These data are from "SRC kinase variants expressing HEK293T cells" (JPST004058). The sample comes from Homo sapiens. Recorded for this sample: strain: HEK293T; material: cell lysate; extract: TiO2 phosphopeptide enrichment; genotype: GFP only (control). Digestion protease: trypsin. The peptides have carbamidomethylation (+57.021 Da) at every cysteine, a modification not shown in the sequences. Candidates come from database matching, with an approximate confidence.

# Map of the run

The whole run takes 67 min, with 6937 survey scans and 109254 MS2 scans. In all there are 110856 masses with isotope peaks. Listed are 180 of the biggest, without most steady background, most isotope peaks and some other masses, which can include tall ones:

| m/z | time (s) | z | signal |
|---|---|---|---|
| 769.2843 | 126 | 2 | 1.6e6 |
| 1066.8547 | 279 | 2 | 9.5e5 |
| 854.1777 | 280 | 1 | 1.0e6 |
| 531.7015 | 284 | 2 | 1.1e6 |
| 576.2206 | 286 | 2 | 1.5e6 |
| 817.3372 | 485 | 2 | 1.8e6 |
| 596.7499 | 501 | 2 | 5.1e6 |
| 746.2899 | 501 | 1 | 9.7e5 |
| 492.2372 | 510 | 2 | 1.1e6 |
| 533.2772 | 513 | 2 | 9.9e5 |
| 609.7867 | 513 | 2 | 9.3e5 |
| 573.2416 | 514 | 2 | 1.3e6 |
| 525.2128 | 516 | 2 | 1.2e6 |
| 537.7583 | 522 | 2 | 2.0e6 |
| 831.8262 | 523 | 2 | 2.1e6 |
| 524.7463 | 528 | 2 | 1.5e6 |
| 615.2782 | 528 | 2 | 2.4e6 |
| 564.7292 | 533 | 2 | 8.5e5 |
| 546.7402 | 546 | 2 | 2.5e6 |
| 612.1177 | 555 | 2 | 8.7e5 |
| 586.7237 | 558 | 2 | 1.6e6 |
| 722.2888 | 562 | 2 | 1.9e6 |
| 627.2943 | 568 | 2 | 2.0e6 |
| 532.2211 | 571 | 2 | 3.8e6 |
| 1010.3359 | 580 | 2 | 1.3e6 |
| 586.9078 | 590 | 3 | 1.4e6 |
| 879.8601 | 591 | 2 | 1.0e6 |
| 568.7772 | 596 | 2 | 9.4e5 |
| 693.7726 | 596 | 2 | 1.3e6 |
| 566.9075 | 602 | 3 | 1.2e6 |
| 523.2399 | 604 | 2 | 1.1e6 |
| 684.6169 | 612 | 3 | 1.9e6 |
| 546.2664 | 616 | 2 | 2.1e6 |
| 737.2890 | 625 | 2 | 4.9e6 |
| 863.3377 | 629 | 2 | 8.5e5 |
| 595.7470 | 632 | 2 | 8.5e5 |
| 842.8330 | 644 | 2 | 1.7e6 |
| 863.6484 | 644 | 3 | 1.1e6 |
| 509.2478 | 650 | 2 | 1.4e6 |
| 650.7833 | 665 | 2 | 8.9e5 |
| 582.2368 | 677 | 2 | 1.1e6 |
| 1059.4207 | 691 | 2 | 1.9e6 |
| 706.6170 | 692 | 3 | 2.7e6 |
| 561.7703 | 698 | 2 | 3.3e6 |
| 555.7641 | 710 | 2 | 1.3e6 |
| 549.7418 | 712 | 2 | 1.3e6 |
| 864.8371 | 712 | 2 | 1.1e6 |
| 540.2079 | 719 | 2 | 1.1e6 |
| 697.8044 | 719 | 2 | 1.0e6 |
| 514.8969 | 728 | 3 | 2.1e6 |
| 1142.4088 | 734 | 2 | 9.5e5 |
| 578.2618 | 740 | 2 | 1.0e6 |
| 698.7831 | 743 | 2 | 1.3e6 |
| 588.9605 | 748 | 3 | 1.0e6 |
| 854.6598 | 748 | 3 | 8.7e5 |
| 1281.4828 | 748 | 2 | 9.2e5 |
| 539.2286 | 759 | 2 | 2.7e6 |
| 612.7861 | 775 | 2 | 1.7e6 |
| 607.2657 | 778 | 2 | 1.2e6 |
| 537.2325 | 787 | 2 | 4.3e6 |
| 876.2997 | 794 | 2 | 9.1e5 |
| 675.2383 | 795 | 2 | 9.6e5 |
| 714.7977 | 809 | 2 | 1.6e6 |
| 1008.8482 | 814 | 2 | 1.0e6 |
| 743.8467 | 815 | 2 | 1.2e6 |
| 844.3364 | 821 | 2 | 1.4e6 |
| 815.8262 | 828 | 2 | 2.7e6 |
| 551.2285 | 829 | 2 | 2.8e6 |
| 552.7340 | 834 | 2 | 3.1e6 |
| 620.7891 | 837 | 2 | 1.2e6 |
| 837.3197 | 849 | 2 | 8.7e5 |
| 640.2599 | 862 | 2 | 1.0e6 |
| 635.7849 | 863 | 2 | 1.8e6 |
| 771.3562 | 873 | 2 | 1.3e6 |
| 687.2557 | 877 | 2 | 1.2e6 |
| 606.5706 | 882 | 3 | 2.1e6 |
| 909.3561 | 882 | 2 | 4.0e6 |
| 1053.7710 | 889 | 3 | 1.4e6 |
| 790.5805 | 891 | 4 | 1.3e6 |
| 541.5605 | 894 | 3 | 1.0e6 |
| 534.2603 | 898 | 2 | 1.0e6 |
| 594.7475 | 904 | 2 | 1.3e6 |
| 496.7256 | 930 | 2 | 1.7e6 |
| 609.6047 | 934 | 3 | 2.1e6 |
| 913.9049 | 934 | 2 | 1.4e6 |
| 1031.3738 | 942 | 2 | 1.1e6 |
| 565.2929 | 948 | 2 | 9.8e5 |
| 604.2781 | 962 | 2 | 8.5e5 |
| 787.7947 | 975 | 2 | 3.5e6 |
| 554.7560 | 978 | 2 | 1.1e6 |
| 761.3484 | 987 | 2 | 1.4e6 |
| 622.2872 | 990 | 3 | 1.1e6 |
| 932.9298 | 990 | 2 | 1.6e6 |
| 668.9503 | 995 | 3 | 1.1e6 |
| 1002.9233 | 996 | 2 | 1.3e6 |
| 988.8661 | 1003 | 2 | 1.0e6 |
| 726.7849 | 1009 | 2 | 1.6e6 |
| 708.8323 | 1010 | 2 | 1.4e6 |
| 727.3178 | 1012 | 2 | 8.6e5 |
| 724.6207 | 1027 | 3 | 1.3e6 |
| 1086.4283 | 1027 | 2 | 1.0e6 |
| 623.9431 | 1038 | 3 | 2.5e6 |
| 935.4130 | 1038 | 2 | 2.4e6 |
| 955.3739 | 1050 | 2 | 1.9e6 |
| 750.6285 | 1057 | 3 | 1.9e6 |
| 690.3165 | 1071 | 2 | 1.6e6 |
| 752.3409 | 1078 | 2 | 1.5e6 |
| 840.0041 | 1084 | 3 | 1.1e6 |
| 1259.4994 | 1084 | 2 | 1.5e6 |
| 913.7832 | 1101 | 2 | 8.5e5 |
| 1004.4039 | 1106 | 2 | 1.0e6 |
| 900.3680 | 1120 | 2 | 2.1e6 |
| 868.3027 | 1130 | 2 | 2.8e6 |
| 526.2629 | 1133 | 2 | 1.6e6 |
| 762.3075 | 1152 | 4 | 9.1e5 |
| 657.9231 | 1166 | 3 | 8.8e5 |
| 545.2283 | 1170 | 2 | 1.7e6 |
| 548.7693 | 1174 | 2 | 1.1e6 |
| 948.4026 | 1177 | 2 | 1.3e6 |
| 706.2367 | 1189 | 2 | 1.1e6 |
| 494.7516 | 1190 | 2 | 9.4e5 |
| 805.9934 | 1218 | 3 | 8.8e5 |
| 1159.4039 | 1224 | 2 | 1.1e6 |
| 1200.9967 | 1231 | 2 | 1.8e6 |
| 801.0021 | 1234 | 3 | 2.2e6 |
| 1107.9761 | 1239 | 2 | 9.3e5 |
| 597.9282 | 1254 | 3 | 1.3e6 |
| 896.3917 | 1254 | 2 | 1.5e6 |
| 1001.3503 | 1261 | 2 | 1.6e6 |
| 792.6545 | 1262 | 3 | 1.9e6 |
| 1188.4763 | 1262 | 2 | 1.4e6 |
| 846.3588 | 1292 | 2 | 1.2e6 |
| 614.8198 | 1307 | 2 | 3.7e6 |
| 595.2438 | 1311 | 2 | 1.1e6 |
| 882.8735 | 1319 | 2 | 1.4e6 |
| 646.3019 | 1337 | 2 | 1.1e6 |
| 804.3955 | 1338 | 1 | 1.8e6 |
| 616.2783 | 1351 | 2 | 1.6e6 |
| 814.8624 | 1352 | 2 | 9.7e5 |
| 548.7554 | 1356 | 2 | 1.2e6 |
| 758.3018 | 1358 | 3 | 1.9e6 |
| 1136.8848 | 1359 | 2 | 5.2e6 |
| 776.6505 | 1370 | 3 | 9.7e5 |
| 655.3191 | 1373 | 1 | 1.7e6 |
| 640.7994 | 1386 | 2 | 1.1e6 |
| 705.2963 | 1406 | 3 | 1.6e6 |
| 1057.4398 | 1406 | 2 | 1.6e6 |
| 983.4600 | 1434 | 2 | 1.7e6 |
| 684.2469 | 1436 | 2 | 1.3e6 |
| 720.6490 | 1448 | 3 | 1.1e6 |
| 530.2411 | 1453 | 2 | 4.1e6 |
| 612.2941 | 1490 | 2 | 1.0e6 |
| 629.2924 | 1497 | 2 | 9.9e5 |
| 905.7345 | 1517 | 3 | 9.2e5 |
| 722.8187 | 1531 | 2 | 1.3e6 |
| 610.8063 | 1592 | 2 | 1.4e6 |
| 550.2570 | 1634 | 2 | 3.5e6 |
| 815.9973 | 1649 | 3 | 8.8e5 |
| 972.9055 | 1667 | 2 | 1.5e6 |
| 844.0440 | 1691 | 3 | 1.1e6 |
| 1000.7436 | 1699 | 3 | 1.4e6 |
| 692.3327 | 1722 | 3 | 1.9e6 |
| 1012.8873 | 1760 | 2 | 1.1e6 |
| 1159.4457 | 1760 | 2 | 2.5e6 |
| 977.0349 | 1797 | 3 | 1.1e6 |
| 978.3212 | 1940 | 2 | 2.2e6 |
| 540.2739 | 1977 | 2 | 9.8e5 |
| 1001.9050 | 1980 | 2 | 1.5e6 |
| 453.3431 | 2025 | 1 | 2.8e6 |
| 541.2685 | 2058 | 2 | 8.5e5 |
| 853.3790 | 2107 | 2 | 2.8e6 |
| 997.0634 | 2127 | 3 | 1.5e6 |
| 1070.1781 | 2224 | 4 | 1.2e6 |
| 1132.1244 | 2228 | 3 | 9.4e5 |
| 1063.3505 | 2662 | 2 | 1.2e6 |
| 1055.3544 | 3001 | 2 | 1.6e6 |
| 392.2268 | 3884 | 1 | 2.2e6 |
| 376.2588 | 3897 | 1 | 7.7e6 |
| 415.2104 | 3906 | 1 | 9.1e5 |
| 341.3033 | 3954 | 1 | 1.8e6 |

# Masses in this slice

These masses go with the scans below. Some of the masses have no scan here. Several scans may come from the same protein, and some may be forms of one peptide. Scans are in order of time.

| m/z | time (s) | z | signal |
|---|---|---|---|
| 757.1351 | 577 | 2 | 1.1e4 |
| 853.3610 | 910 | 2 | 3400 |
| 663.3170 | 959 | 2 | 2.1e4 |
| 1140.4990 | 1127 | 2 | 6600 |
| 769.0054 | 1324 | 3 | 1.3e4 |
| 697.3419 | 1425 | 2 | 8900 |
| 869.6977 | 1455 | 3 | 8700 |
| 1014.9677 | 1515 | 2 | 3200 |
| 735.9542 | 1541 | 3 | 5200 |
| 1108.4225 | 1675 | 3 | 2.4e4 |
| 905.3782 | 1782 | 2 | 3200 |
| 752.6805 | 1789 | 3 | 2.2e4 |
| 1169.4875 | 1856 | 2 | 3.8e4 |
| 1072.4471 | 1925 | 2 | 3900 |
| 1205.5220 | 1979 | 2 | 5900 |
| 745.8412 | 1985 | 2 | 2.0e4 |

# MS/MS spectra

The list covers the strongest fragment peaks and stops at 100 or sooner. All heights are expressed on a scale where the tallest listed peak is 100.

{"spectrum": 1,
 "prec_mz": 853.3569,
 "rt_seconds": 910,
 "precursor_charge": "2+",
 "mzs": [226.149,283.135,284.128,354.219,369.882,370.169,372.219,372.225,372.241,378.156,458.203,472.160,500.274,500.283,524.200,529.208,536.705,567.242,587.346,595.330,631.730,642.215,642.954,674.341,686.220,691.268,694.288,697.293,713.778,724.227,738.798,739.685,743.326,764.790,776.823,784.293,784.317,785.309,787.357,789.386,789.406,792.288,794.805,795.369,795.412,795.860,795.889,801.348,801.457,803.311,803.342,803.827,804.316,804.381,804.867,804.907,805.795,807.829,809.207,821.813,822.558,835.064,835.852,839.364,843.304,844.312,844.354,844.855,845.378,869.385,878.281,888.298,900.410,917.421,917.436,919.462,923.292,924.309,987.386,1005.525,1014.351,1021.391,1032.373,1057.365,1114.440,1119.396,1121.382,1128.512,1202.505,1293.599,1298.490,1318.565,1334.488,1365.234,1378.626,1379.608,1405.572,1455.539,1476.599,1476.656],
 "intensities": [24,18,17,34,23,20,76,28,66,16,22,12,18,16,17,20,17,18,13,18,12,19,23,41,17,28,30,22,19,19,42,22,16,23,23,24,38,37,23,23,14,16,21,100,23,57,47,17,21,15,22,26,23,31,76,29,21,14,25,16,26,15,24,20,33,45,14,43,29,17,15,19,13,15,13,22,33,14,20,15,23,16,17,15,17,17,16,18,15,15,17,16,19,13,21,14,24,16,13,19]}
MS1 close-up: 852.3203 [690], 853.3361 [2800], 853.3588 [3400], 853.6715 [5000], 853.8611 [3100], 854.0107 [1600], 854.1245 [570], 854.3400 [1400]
Annotated peaks:
- y4, 372.225
- y5 +Q, 500.283
- y7 +SS, 674.341
- y8 +D, 789.386
- y9 +Q, 917.436
- y13, 1405.572
- y14 +A, 1476.599
- y14++, 738.798
- b6, 642.215
- b9 +FQD, 1032.373
- b10 +S, 1119.396
- b12 +SQ, 1334.488
- y9-NH3, 900.410
- y13-H2O++, 694.288
- y14-H3PO4, 1378.626
- b3-H2O, 283.135
- b3-NH3, 284.128
- b4-H3PO4, 370.169
- b9-H2O, 1014.351
- prec-H3PO4++, 804.381
- prec-H2O++, 844.354
- prec-NH3++, 844.855
Peptide call: TQAS[+79.9663]SSFQDSSQPAGK (55%) / TQASSS[+79.9663]FQDSSQPAGK (15%) / TQASS[+79.9663]SFQDSSQPAGK (15%) / T[+79.9663]QASSSFQDSSQPAGK (10%)
The fragments leave the site open.
Protein: 28S rRNA (cytosine(4447)-C(5))-methyltransferase (NOP2, P46087)

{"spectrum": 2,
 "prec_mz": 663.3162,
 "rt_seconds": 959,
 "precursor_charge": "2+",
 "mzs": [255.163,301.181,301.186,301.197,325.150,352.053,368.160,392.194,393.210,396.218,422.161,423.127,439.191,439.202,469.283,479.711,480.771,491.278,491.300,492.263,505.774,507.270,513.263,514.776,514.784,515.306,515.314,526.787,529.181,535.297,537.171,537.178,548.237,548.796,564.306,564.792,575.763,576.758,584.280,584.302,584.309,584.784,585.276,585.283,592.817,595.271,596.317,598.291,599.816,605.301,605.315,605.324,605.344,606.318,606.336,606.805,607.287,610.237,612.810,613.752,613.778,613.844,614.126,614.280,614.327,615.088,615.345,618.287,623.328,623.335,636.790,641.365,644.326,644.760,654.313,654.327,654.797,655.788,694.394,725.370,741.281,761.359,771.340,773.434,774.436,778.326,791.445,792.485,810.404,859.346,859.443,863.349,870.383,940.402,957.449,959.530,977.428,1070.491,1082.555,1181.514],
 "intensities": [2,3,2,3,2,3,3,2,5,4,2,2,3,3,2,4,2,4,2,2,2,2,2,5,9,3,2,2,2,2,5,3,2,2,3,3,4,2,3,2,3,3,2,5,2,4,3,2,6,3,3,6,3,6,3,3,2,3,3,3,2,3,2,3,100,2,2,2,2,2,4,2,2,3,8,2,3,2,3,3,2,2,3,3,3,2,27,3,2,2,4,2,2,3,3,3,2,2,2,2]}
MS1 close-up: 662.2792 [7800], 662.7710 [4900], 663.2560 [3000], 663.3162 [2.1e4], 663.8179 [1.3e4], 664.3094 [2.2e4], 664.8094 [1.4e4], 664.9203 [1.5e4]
Annotated peaks:
- y4, 515.306
- y7 +TSS[+79.9663], 870.383
- y9 +LS, 1070.491
- y10++ +P, 584.280
- b7, 644.326
- y8-H3PO4, 859.443
- y10-H3PO4++, 535.297
- y10-NH3++, 575.763
- b9-H3PO4, 810.404
- prec-H3PO4++, 614.327
- prec-H2O++, 654.313
- prec-NH3++, 654.797
- y10++ M+1, 584.784
Peptide call: TGPLSTSS[+79.9663]PSRR (65%) / TGPLSTSSPS[+79.9663]RR (30%)
The fragments leave the site open.
Protein: Structure-specific endonuclease subunit SLX4 (SLX4, Q8IY92)

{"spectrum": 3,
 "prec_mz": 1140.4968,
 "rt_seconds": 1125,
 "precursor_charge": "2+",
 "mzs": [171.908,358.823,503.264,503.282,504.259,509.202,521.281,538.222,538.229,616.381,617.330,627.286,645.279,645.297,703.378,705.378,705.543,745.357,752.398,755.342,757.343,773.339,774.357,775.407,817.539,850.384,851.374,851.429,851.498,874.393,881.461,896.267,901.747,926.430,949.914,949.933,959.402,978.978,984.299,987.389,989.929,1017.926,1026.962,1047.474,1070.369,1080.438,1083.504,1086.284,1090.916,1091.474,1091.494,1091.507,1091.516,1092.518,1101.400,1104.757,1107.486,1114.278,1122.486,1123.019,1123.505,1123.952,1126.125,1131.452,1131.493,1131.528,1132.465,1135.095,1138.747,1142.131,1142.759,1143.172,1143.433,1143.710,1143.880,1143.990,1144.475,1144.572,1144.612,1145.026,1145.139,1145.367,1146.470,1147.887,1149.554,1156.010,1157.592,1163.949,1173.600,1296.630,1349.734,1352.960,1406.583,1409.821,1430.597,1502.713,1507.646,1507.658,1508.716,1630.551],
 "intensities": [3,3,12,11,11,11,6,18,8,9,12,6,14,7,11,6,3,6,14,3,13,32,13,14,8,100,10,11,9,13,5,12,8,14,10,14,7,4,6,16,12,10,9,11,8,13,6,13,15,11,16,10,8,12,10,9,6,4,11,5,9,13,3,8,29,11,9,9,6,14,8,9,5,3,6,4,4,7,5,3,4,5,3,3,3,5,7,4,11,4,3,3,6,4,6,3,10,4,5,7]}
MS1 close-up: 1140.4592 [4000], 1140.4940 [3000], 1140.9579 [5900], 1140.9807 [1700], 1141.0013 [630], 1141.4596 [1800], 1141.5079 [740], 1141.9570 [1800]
Annotated peaks:
- y7, 850.384
- y9 +QE, 1107.486
- y12 +GNQ, 1406.583
- y13 +T, 1507.658
- y17++, 989.929
- b6, 645.279
- b7 +Q, 773.339
- b8 +T, 874.393
- b13, 1430.597
- y7-H3PO4, 752.398
- y8-H3PO4, 881.461
- b6-H2O, 627.286
- b7-H2O, 755.342
- prec-H3PO4++, 1091.507
- prec-H2O++, 1131.493
Peptide call: ETAQNTQTGNQQEPSPNLS[+79.9663]R (60%) / ETAQNTQTGNQQEPS[+79.9663]PNLSR (30%)
The fragments leave the site open.
Protein: Structure-specific endonuclease subunit SLX4 (SLX4, Q8IY92)

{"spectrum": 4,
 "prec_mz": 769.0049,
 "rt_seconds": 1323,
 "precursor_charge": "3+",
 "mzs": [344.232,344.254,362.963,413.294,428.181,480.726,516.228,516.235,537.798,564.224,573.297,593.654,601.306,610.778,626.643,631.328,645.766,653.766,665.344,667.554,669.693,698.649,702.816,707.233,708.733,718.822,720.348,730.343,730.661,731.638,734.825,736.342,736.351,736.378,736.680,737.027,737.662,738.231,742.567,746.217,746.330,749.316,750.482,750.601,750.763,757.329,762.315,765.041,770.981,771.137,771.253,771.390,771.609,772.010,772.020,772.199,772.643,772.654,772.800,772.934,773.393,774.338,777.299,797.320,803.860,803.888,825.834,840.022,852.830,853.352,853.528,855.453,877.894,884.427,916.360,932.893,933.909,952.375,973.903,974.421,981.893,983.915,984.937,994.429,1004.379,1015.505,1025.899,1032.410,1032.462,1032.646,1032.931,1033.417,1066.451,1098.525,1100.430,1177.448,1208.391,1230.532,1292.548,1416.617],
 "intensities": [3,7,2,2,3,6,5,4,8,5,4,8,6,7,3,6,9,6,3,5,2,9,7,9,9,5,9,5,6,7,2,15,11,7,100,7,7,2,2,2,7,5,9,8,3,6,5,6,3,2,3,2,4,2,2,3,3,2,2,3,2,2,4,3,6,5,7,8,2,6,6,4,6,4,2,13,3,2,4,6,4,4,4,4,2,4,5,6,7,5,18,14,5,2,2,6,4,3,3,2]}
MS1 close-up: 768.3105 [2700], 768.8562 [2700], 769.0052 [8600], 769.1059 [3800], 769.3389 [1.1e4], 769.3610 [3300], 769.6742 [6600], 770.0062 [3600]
Annotated peaks:
- y5, 631.328
- y8++ +AEE, 480.726
- y9++ +S[+79.9663], 564.224
- y10++ +Y, 645.766
- y14++, 852.830
- y16++ +EE, 981.893
- y17++ +T, 1032.410
- b9, 1015.505
- b12 +YS[+79.9663]A, 1416.617
- y14-H3PO4++, 803.860
- y16-H3PO4++, 932.893
- prec-H3PO4+++, 736.342
Peptide call: LKTEEGEIDYS[+79.9663]AEEGENRR (90%)
Protein: Heterogeneous nuclear ribonucleoprotein L-like (HNRNPLL, Q8WVV9)

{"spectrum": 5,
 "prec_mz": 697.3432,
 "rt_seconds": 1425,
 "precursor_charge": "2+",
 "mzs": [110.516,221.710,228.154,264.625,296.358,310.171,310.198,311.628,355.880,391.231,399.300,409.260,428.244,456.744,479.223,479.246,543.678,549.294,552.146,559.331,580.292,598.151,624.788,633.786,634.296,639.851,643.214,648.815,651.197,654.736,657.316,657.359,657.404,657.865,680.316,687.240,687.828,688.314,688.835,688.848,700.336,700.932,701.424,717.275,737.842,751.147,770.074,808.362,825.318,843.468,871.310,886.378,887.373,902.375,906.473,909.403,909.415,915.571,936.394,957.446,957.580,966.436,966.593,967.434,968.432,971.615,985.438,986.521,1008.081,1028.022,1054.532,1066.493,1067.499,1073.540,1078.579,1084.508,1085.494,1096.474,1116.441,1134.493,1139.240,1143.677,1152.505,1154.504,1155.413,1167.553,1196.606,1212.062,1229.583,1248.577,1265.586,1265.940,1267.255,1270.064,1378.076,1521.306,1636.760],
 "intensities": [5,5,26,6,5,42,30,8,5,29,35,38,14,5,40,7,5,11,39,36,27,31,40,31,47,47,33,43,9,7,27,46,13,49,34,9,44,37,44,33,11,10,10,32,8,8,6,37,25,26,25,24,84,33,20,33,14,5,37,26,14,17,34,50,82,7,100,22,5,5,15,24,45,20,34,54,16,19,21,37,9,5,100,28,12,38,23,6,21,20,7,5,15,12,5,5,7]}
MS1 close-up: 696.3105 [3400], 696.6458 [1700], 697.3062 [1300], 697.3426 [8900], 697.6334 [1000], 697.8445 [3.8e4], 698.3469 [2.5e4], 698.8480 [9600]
Annotated peaks:
- y2 +YK, 310.171
- y6, 808.362
- y7 +T, 909.415
- y8 +G, 966.436
- y10 +GE, 1152.505
- y11 +I, 1265.586
- b4, 428.244
- b8, 886.378
- b9 +V, 985.438
- b10 +V, 1084.508
- y10-H2O, 1134.493
- y11-NH3, 1248.577
- y11-NH3++, 624.788
- b9-H2O, 967.434
- b10-H2O, 1066.493
- b10-NH3, 1067.499
- b11-H2O, 1229.583
- a9, 957.446
- prec-NH3++, 688.835
Peptide call: KIGEGTY[+79.9663]GVVYK (99%)
Protein: Cyclin-dependent kinase 1 (CDK1, P06493) (or a close relative)

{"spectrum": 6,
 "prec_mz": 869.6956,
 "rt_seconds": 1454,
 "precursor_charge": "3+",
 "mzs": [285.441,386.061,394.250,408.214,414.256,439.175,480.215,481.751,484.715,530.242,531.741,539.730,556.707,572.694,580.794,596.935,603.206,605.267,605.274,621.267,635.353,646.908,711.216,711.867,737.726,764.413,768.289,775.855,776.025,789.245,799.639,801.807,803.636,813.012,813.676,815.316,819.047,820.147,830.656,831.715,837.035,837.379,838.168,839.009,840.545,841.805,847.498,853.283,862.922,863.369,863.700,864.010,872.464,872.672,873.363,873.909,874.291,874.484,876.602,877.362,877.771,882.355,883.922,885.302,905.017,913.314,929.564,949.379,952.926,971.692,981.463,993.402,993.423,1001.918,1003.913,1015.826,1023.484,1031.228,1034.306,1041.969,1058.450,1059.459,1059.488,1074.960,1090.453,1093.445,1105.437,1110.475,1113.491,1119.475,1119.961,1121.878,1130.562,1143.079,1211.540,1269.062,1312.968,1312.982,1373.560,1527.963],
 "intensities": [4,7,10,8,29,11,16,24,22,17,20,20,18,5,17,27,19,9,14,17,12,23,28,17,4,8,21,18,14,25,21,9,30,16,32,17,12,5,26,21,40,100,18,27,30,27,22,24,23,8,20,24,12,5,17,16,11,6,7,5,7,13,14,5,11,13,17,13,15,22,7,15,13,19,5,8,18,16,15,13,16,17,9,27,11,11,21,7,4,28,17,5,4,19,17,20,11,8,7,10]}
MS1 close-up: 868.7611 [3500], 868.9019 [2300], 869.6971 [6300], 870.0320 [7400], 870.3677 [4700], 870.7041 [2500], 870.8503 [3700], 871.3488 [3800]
Annotated peaks:
- y3 +S[+79.9663]PR, 439.175
- y14++, 873.363
- y16++ +QE, 1001.918
- y17++ +I, 1058.450
- b6, 605.267
- y11-NH3, 1373.560
- y13-H3PO4++, 775.855
- y16-H3PO4++, 952.926
- y16-NH3++, 993.402
- b7-H3PO4, 635.353
- b20-H3PO4++, 1119.475
- prec-H3PO4+++, 837.035
- prec-H2O+++, 863.700
- prec-NH3+++, 864.010
Peptide call: GGS[+79.9663]PIIQEPEEPSEHREESS[+79.9663]PR (75%) / GGS[+79.9663]PIIQEPEEPS[+79.9663]EHREESSPR (10%) / GGS[+79.9663]PIIQEPEEPSEHREES[+79.9663]SPR (5%)
The fragments leave the site open.
Protein: Ankyrin-2 (ANK2, Q01484)

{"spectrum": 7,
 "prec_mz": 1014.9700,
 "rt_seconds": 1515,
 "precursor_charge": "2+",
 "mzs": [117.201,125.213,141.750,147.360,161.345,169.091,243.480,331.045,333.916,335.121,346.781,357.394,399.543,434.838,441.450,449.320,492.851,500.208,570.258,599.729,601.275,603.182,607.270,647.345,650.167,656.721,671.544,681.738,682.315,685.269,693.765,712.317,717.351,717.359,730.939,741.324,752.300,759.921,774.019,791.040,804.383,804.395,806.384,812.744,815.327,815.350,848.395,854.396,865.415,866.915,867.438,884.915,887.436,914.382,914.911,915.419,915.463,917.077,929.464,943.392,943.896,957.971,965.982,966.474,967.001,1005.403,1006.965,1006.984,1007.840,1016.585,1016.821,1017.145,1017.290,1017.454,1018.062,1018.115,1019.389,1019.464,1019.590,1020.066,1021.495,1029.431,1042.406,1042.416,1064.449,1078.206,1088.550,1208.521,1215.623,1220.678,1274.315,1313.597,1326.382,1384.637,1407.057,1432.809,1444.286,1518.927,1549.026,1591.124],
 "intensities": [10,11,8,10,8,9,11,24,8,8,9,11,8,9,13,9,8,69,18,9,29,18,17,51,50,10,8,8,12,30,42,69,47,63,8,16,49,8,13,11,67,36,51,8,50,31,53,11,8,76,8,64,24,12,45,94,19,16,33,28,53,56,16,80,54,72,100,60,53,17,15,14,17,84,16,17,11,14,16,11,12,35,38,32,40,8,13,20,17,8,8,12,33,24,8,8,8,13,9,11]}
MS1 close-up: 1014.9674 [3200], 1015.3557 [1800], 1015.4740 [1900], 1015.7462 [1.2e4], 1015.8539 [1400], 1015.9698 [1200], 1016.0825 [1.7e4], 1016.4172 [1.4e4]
Annotated peaks:
- y6, 647.345
- y9 +SQS[+79.9663], 1029.431
- y17++, 914.911
- b7, 717.359
- b8 +S, 804.383
- b12, 1215.623
- y11-NH3, 1208.521
- prec-H3PO4++, 965.982
- y17++ M+1, 915.419
Peptide call: LSPQGYASPVSQS[+79.9663]PQTSSK (85%)
Protein: Transcription factor GATA-4 (GATA4, P43694)

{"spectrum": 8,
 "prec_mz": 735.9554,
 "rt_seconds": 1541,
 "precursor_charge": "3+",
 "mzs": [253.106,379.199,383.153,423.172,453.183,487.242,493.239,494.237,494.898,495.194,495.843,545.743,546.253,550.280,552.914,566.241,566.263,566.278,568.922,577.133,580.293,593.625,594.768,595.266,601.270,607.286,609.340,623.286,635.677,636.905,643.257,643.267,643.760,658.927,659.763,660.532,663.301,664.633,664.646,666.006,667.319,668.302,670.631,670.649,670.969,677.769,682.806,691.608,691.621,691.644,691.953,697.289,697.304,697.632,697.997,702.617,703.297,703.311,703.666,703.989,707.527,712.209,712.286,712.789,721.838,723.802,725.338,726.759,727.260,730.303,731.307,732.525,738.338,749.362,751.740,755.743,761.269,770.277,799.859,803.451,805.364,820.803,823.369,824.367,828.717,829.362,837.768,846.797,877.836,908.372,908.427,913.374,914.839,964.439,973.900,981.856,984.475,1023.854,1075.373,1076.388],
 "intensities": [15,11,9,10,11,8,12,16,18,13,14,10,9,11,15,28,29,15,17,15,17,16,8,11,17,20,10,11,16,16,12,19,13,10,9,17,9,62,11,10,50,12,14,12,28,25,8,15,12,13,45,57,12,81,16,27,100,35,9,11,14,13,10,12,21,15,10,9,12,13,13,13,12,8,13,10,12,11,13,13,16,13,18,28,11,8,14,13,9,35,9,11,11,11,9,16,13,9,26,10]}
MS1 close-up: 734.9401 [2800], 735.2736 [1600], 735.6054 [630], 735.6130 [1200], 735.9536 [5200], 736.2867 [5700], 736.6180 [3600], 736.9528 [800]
Annotated peaks:
- y3 +MTK, 379.199
- y4 +N, 493.239
- y5 +N, 607.286
- y8 +GDE, 908.372
- y9 +S[+79.9663], 1075.373
- y11++ +PL, 643.257
- y12++ +S[+79.9663], 726.759
- y13++ +S, 770.277
- y14++ +T, 820.803
- b4, 453.183
- b5 +I, 566.263
- b6 +T, 667.319
- b10++, 566.241
- y10-H3PO4++, 545.743
- y12-H3PO4++, 677.769
- y13-H2O++, 761.269
- b8-H3PO4, 823.369
- b13-NH3++, 727.260
- prec-H3PO4+++, 703.297
- y11++ M+1, 643.760
Peptide call: HNSNITSS[+79.9663]PLS[+79.9663]GDENNMTK (98%)
Protein: Rho GTPase-activating protein 11A (ARHGAP11A, Q6P4F7)

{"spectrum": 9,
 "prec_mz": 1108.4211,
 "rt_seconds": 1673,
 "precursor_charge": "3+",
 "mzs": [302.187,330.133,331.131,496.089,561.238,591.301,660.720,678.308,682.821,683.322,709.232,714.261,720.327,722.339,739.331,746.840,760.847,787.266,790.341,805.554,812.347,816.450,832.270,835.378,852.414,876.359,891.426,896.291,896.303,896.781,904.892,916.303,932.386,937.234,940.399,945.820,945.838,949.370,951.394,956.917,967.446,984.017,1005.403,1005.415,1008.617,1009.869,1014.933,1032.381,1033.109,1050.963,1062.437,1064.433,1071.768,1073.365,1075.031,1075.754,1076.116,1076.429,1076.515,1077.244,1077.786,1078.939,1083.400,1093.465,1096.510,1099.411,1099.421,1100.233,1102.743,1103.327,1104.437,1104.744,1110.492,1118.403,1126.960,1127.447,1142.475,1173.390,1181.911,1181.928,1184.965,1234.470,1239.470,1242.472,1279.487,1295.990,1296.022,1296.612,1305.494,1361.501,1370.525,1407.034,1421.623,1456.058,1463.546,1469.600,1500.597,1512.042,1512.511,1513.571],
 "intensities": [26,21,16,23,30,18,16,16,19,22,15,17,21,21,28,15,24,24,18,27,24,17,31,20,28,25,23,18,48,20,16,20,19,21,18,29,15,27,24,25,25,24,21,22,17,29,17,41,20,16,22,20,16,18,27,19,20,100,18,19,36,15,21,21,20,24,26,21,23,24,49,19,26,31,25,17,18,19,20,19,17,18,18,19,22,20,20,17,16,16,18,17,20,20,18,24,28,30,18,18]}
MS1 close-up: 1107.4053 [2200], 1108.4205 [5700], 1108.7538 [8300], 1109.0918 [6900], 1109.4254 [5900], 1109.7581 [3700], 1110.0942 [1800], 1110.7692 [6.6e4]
Annotated peaks:
- y16++, 916.303
- y27+++, 1032.381
- b10++, 561.238
- b13++ +ELE, 746.840
- b14++ +S, 790.341
- b16++ +GD, 876.359
- b17++ +Q, 940.399
- b19++ +ED, 1062.437
- b20++ +E, 1126.960
- b26++, 1512.042
- y22-H3PO4++, 1239.470
- prec-H3PO4+++, 1075.754
- prec-NH3+++, 1102.743
Peptide call: DLGHPVEEEDELESGDQEDEDDES[+79.9663]EDPGK (80%) / DLGHPVEEEDELES[+79.9663]GDQEDEDDESEDPGK (10%)
The fragments leave the site open.
Protein: General vesicular transport factor p115 (USO1, O60763)

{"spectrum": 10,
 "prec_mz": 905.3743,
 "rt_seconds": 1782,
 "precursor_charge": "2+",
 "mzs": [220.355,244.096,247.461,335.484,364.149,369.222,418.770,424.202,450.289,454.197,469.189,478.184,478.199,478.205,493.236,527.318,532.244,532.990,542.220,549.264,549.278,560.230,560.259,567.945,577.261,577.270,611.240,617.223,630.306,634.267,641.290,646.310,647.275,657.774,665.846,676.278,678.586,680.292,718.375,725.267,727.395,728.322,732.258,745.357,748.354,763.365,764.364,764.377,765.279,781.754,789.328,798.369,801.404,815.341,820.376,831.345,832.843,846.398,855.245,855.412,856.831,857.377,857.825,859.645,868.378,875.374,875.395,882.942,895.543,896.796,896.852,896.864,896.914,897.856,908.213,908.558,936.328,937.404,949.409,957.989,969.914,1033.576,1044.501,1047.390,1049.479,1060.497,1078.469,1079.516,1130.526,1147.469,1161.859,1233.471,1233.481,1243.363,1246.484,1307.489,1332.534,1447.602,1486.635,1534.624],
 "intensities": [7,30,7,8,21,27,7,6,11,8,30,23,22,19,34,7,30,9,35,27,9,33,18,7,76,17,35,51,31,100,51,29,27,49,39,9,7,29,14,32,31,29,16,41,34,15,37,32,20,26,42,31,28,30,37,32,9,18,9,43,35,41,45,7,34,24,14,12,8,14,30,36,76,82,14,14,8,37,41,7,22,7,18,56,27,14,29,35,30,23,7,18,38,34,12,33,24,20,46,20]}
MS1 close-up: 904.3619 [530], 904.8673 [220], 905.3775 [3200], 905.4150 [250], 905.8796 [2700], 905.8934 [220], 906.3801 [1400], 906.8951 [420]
Annotated peaks:
- y5, 617.223
- y6 +D, 732.258
- y9 +ESV, 1047.390
- y11 +SV, 1233.481
- y12 +V, 1332.534
- b3 +SFE, 364.149
- b4 +N, 478.199
- b5 +V, 577.261
- b7 +SV, 763.365
- b14, 1534.624
- y6-H3PO4, 634.267
- y8-H3PO4, 820.376
- y9-H3PO4, 949.409
- y12-H2O++, 657.774
- b5-NH3, 560.230
- b6-NH3, 647.275
- b7-H2O, 745.357
- b8-NH3, 875.374
- b10-H2O, 1060.497
- prec-NH3++, 896.864
Peptide call: SFENVSVESVDSSS[+79.9663]EK (60%) / SFENVSVESVDSS[+79.9663]SEK (25%) / SFENVSVESVDS[+79.9663]SSEK (15%)
The fragments leave the site open.
Protein: Rho GTPase-activating protein 29 (ARHGAP29, Q52LW3)

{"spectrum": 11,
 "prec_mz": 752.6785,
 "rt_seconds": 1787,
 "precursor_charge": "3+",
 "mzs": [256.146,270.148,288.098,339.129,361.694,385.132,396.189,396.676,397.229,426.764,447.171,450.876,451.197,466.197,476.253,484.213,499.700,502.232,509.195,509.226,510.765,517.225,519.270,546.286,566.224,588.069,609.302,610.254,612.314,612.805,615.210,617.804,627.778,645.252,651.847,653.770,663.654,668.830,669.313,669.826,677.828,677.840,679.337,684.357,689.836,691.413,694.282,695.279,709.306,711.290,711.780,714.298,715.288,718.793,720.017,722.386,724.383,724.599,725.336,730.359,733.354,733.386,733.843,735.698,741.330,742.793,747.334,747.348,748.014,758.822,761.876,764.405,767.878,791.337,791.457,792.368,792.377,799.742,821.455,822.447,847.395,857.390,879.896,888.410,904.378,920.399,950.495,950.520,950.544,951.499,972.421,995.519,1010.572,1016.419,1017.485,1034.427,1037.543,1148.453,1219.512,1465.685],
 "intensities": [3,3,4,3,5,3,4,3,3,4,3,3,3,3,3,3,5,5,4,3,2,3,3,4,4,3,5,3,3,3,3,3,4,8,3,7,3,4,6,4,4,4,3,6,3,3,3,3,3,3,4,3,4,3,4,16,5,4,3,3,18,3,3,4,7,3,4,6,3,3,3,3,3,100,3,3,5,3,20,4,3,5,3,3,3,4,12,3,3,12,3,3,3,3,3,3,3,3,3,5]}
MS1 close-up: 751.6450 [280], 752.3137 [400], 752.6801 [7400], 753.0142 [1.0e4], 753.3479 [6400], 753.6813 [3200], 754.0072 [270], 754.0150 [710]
Annotated peaks:
- y5, 694.282
- y6 +P, 791.337
- y8++ +NQ, 517.225
- y9 +D, 1148.453
- y10 +A, 1219.512
- y10++, 610.254
- y11++ +S, 653.770
- b5, 609.302
- b6 +I, 722.386
- b6++, 361.694
- b7 +V, 821.455
- b8 +E, 950.495
- b9 +S, 1037.543
- b9++, 519.270
- b12++ +ADN, 669.313
- b13 +Q, 1465.685
- b13++, 733.354
- y3-NH3, 447.171
- y5-NH3++, 339.129
- y7-H2O++, 451.197
- y8-NH3, 1016.419
- y9-NH3++, 566.224
- y11-NH3++, 645.252
- y13-H2O++, 758.822
- b8-H3PO4++, 426.764
- b10-H3PO4, 1010.572
- b13-H3PO4++, 684.357
- b16-NH3++, 888.410
- prec-H3PO4+++, 720.017
- b8 M+1, 951.499
Peptide call: KTS[+79.9663]LVIVESADNQPETCER (70%) / KT[+79.9663]SLVIVESADNQPETCER (25%)
The fragments leave the site open.
Protein: Ankyrin-2 (ANK2, Q01484)

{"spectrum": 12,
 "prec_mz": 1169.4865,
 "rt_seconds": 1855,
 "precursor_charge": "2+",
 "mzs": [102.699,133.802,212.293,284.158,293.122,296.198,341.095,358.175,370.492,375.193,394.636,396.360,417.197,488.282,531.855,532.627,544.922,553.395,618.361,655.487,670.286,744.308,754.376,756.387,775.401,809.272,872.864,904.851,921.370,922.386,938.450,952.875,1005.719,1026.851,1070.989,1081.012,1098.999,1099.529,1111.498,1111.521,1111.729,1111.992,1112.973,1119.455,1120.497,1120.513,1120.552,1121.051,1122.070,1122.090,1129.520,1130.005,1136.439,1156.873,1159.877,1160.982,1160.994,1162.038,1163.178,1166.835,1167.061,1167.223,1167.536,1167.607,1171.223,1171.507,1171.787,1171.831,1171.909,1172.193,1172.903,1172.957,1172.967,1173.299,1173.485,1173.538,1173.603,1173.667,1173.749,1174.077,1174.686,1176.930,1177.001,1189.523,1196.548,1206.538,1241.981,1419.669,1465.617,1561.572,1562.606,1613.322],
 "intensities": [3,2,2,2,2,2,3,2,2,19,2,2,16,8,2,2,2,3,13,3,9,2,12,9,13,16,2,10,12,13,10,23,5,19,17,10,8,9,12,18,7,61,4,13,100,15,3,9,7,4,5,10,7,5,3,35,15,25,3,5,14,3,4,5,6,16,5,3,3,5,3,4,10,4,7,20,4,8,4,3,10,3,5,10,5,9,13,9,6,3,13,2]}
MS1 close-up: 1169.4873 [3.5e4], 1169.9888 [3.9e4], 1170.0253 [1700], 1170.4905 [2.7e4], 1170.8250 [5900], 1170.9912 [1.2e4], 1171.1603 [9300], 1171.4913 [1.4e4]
Annotated peaks:
- y3 +EAR, 375.193
- y4 +L, 488.282
- y7 +DTA, 775.401
- y8 +Y, 938.450
- y15++, 904.851
- y19++, 1111.992
- b4, 417.197
- b7 +ISH, 754.376
- b8 +S[+79.9663], 921.370
- y3-NH3, 358.175
- y16-NH3++, 952.875
- b13-H3PO4, 1465.617
- prec-H3PO4++, 1120.497
- prec-NH3++, 1160.982
Peptide call: DTTVISHS[+79.9663]PNTS[+79.9663]YDTALEAR (60%) / DTTVISHS[+79.9663]PNT[+79.9663]SYDTALEAR (25%)
The fragments leave the site open.
Protein: Angiomotin (AMOT, Q4VCS5)

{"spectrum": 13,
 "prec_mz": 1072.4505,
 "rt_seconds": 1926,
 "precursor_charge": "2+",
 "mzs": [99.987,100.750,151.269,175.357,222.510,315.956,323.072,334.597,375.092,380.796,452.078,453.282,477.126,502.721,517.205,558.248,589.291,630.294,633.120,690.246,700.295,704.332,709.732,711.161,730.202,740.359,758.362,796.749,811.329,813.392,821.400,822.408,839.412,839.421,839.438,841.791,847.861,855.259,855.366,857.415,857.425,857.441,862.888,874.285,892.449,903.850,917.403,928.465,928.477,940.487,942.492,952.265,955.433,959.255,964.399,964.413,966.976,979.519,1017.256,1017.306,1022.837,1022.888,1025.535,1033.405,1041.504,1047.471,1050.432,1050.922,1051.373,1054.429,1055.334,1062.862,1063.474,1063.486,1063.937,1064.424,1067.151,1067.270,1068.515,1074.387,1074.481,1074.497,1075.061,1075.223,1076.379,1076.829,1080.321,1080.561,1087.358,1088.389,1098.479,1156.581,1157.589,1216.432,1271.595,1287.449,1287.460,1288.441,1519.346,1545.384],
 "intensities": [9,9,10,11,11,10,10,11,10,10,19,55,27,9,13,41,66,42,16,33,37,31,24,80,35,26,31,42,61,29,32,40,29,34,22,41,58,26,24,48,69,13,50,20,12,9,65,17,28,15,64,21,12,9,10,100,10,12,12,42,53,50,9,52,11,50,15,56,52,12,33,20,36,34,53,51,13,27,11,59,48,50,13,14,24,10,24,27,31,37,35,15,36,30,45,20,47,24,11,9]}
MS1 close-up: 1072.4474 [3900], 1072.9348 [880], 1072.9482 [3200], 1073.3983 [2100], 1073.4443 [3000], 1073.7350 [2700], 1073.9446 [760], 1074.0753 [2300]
Annotated peaks: none made
Peptide call: no reliable match

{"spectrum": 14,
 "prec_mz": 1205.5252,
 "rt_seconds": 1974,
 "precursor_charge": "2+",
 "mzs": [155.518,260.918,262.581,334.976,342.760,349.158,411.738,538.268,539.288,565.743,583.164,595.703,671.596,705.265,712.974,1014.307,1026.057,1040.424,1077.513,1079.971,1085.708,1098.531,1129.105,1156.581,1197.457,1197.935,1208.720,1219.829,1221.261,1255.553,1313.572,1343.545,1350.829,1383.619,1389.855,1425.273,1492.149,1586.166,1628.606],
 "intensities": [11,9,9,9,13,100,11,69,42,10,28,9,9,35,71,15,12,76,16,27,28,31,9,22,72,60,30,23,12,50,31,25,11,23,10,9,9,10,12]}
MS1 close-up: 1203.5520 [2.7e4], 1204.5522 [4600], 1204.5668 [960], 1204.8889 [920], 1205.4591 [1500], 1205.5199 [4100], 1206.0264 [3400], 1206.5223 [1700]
Annotated peaks:
- y13, 1255.553
- y15 +AG, 1383.619
- b4, 538.268
- b5 +S[+79.9663], 705.265
- y5-H2O, 539.288
Peptide call: VYFQS[+79.9663]PPGAAGEGPGGADDEGPVR (55%)
Protein: Protein phosphatase 1 regulatory subunit 14B (PPP1R14B, Q96C90), if the peptide is right

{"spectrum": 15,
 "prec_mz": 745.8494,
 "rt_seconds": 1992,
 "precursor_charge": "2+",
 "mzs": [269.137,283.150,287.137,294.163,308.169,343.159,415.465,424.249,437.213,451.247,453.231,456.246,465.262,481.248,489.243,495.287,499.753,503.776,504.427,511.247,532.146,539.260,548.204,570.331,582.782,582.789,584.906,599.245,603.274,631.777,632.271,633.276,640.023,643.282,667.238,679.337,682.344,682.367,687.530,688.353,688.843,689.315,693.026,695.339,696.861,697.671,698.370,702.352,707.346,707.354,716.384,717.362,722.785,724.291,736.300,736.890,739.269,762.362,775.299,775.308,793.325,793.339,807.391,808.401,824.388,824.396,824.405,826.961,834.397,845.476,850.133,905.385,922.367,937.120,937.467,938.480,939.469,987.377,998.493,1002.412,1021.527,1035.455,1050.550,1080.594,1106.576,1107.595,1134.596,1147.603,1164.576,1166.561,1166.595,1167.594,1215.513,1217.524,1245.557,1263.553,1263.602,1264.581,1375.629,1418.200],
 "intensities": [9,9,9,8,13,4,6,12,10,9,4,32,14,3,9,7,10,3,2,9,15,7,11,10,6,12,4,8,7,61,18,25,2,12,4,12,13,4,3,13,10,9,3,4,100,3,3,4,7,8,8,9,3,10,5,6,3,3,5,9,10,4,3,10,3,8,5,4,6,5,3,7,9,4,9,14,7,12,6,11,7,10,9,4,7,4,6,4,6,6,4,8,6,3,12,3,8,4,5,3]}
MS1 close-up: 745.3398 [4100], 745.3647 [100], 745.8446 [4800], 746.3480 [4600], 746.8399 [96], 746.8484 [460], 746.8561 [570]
Annotated peaks:
- y5, 599.245
- y6 +H, 736.300
- y7 +G, 793.325
- y8 +E, 922.367
- y9 +I, 1035.455
- y11 +DL, 1263.553
- b3 +VQD, 343.159
- b4 +L, 456.246
- b6 +IE, 698.370
- b10, 1106.576
- y3-H3PO4, 287.137
- y7-H3PO4, 695.339
- y7-H2O, 775.308
- y8-H3PO4, 824.388
- y9-H3PO4, 937.467
- y10-H3PO4, 1050.550
- y11-H2O, 1245.557
- prec-H3PO4++, 696.861
- int. GHL, 308.169
- int. IEGH, 437.213
Peptide call: VQDLIEGHLTAS[+79.9663]Q (98%)
Protein: Gem-associated protein 6 (GEMIN6, Q8WXD5)

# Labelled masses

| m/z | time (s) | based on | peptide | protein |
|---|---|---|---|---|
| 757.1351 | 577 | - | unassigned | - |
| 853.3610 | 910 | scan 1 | TQAS[+79.9663]SSFQDSSQPAGK (site uncertain) | NOP2 |
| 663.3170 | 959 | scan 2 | TGPLSTSS[+79.9663]PSRR (site uncertain) | SLX4 |
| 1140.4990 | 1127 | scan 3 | ETAQNTQTGNQQEPSPNLS[+79.9663]R (site uncertain) | SLX4 |
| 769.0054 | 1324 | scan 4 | LKTEEGEIDYS[+79.9663]AEEGENRR | HNRNPLL |
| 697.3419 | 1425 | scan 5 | KIGEGTY[+79.9663]GVVYK | CDK1 (or a close relative) |
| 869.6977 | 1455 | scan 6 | GGS[+79.9663]PIIQEPEEPSEHREESS[+79.9663]PR (site uncertain) | ANK2 |
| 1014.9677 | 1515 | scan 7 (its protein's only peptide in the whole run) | LSPQGYASPVSQS[+79.9663]PQTSSK | GATA4 (rests on one peptide) |
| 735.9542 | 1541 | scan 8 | HNSNITSS[+79.9663]PLS[+79.9663]GDENNMTK | ARHGAP11A |
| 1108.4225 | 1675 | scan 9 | DLGHPVEEEDELESGDQEDEDDES[+79.9663]EDPGK (site uncertain) | USO1 |
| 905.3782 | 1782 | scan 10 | SFENVSVESVDSSS[+79.9663]EK (site uncertain) | ARHGAP29 |
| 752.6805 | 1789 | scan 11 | KTS[+79.9663]LVIVESADNQPETCER (site uncertain) | ANK2 |
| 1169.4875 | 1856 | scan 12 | DTTVISHS[+79.9663]PNTS[+79.9663]YDTALEAR (site uncertain) | AMOT |
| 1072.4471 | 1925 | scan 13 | unassigned | - |
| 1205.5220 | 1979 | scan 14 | VYFQS[+79.9663]PPGAAGEGPGGADDEGPVR (uncertain) | PPP1R14B, if the peptide is right |
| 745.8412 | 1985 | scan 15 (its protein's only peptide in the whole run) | VQDLIEGHLTAS[+79.9663]Q | GEMIN6 (rests on one peptide) |

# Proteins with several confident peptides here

- Scans 2 and 3: 2 peptides of Structure-specific endonuclease subunit SLX4 (SLX4, Q8IY92). These scans cover residues 155-174 and 1446-1457 of its 1834 residues.
- Scans 6 and 11: 2 peptides of Ankyrin-2 (ANK2, Q01484). These scans cover residues 3821-3861 of its 3957 residues.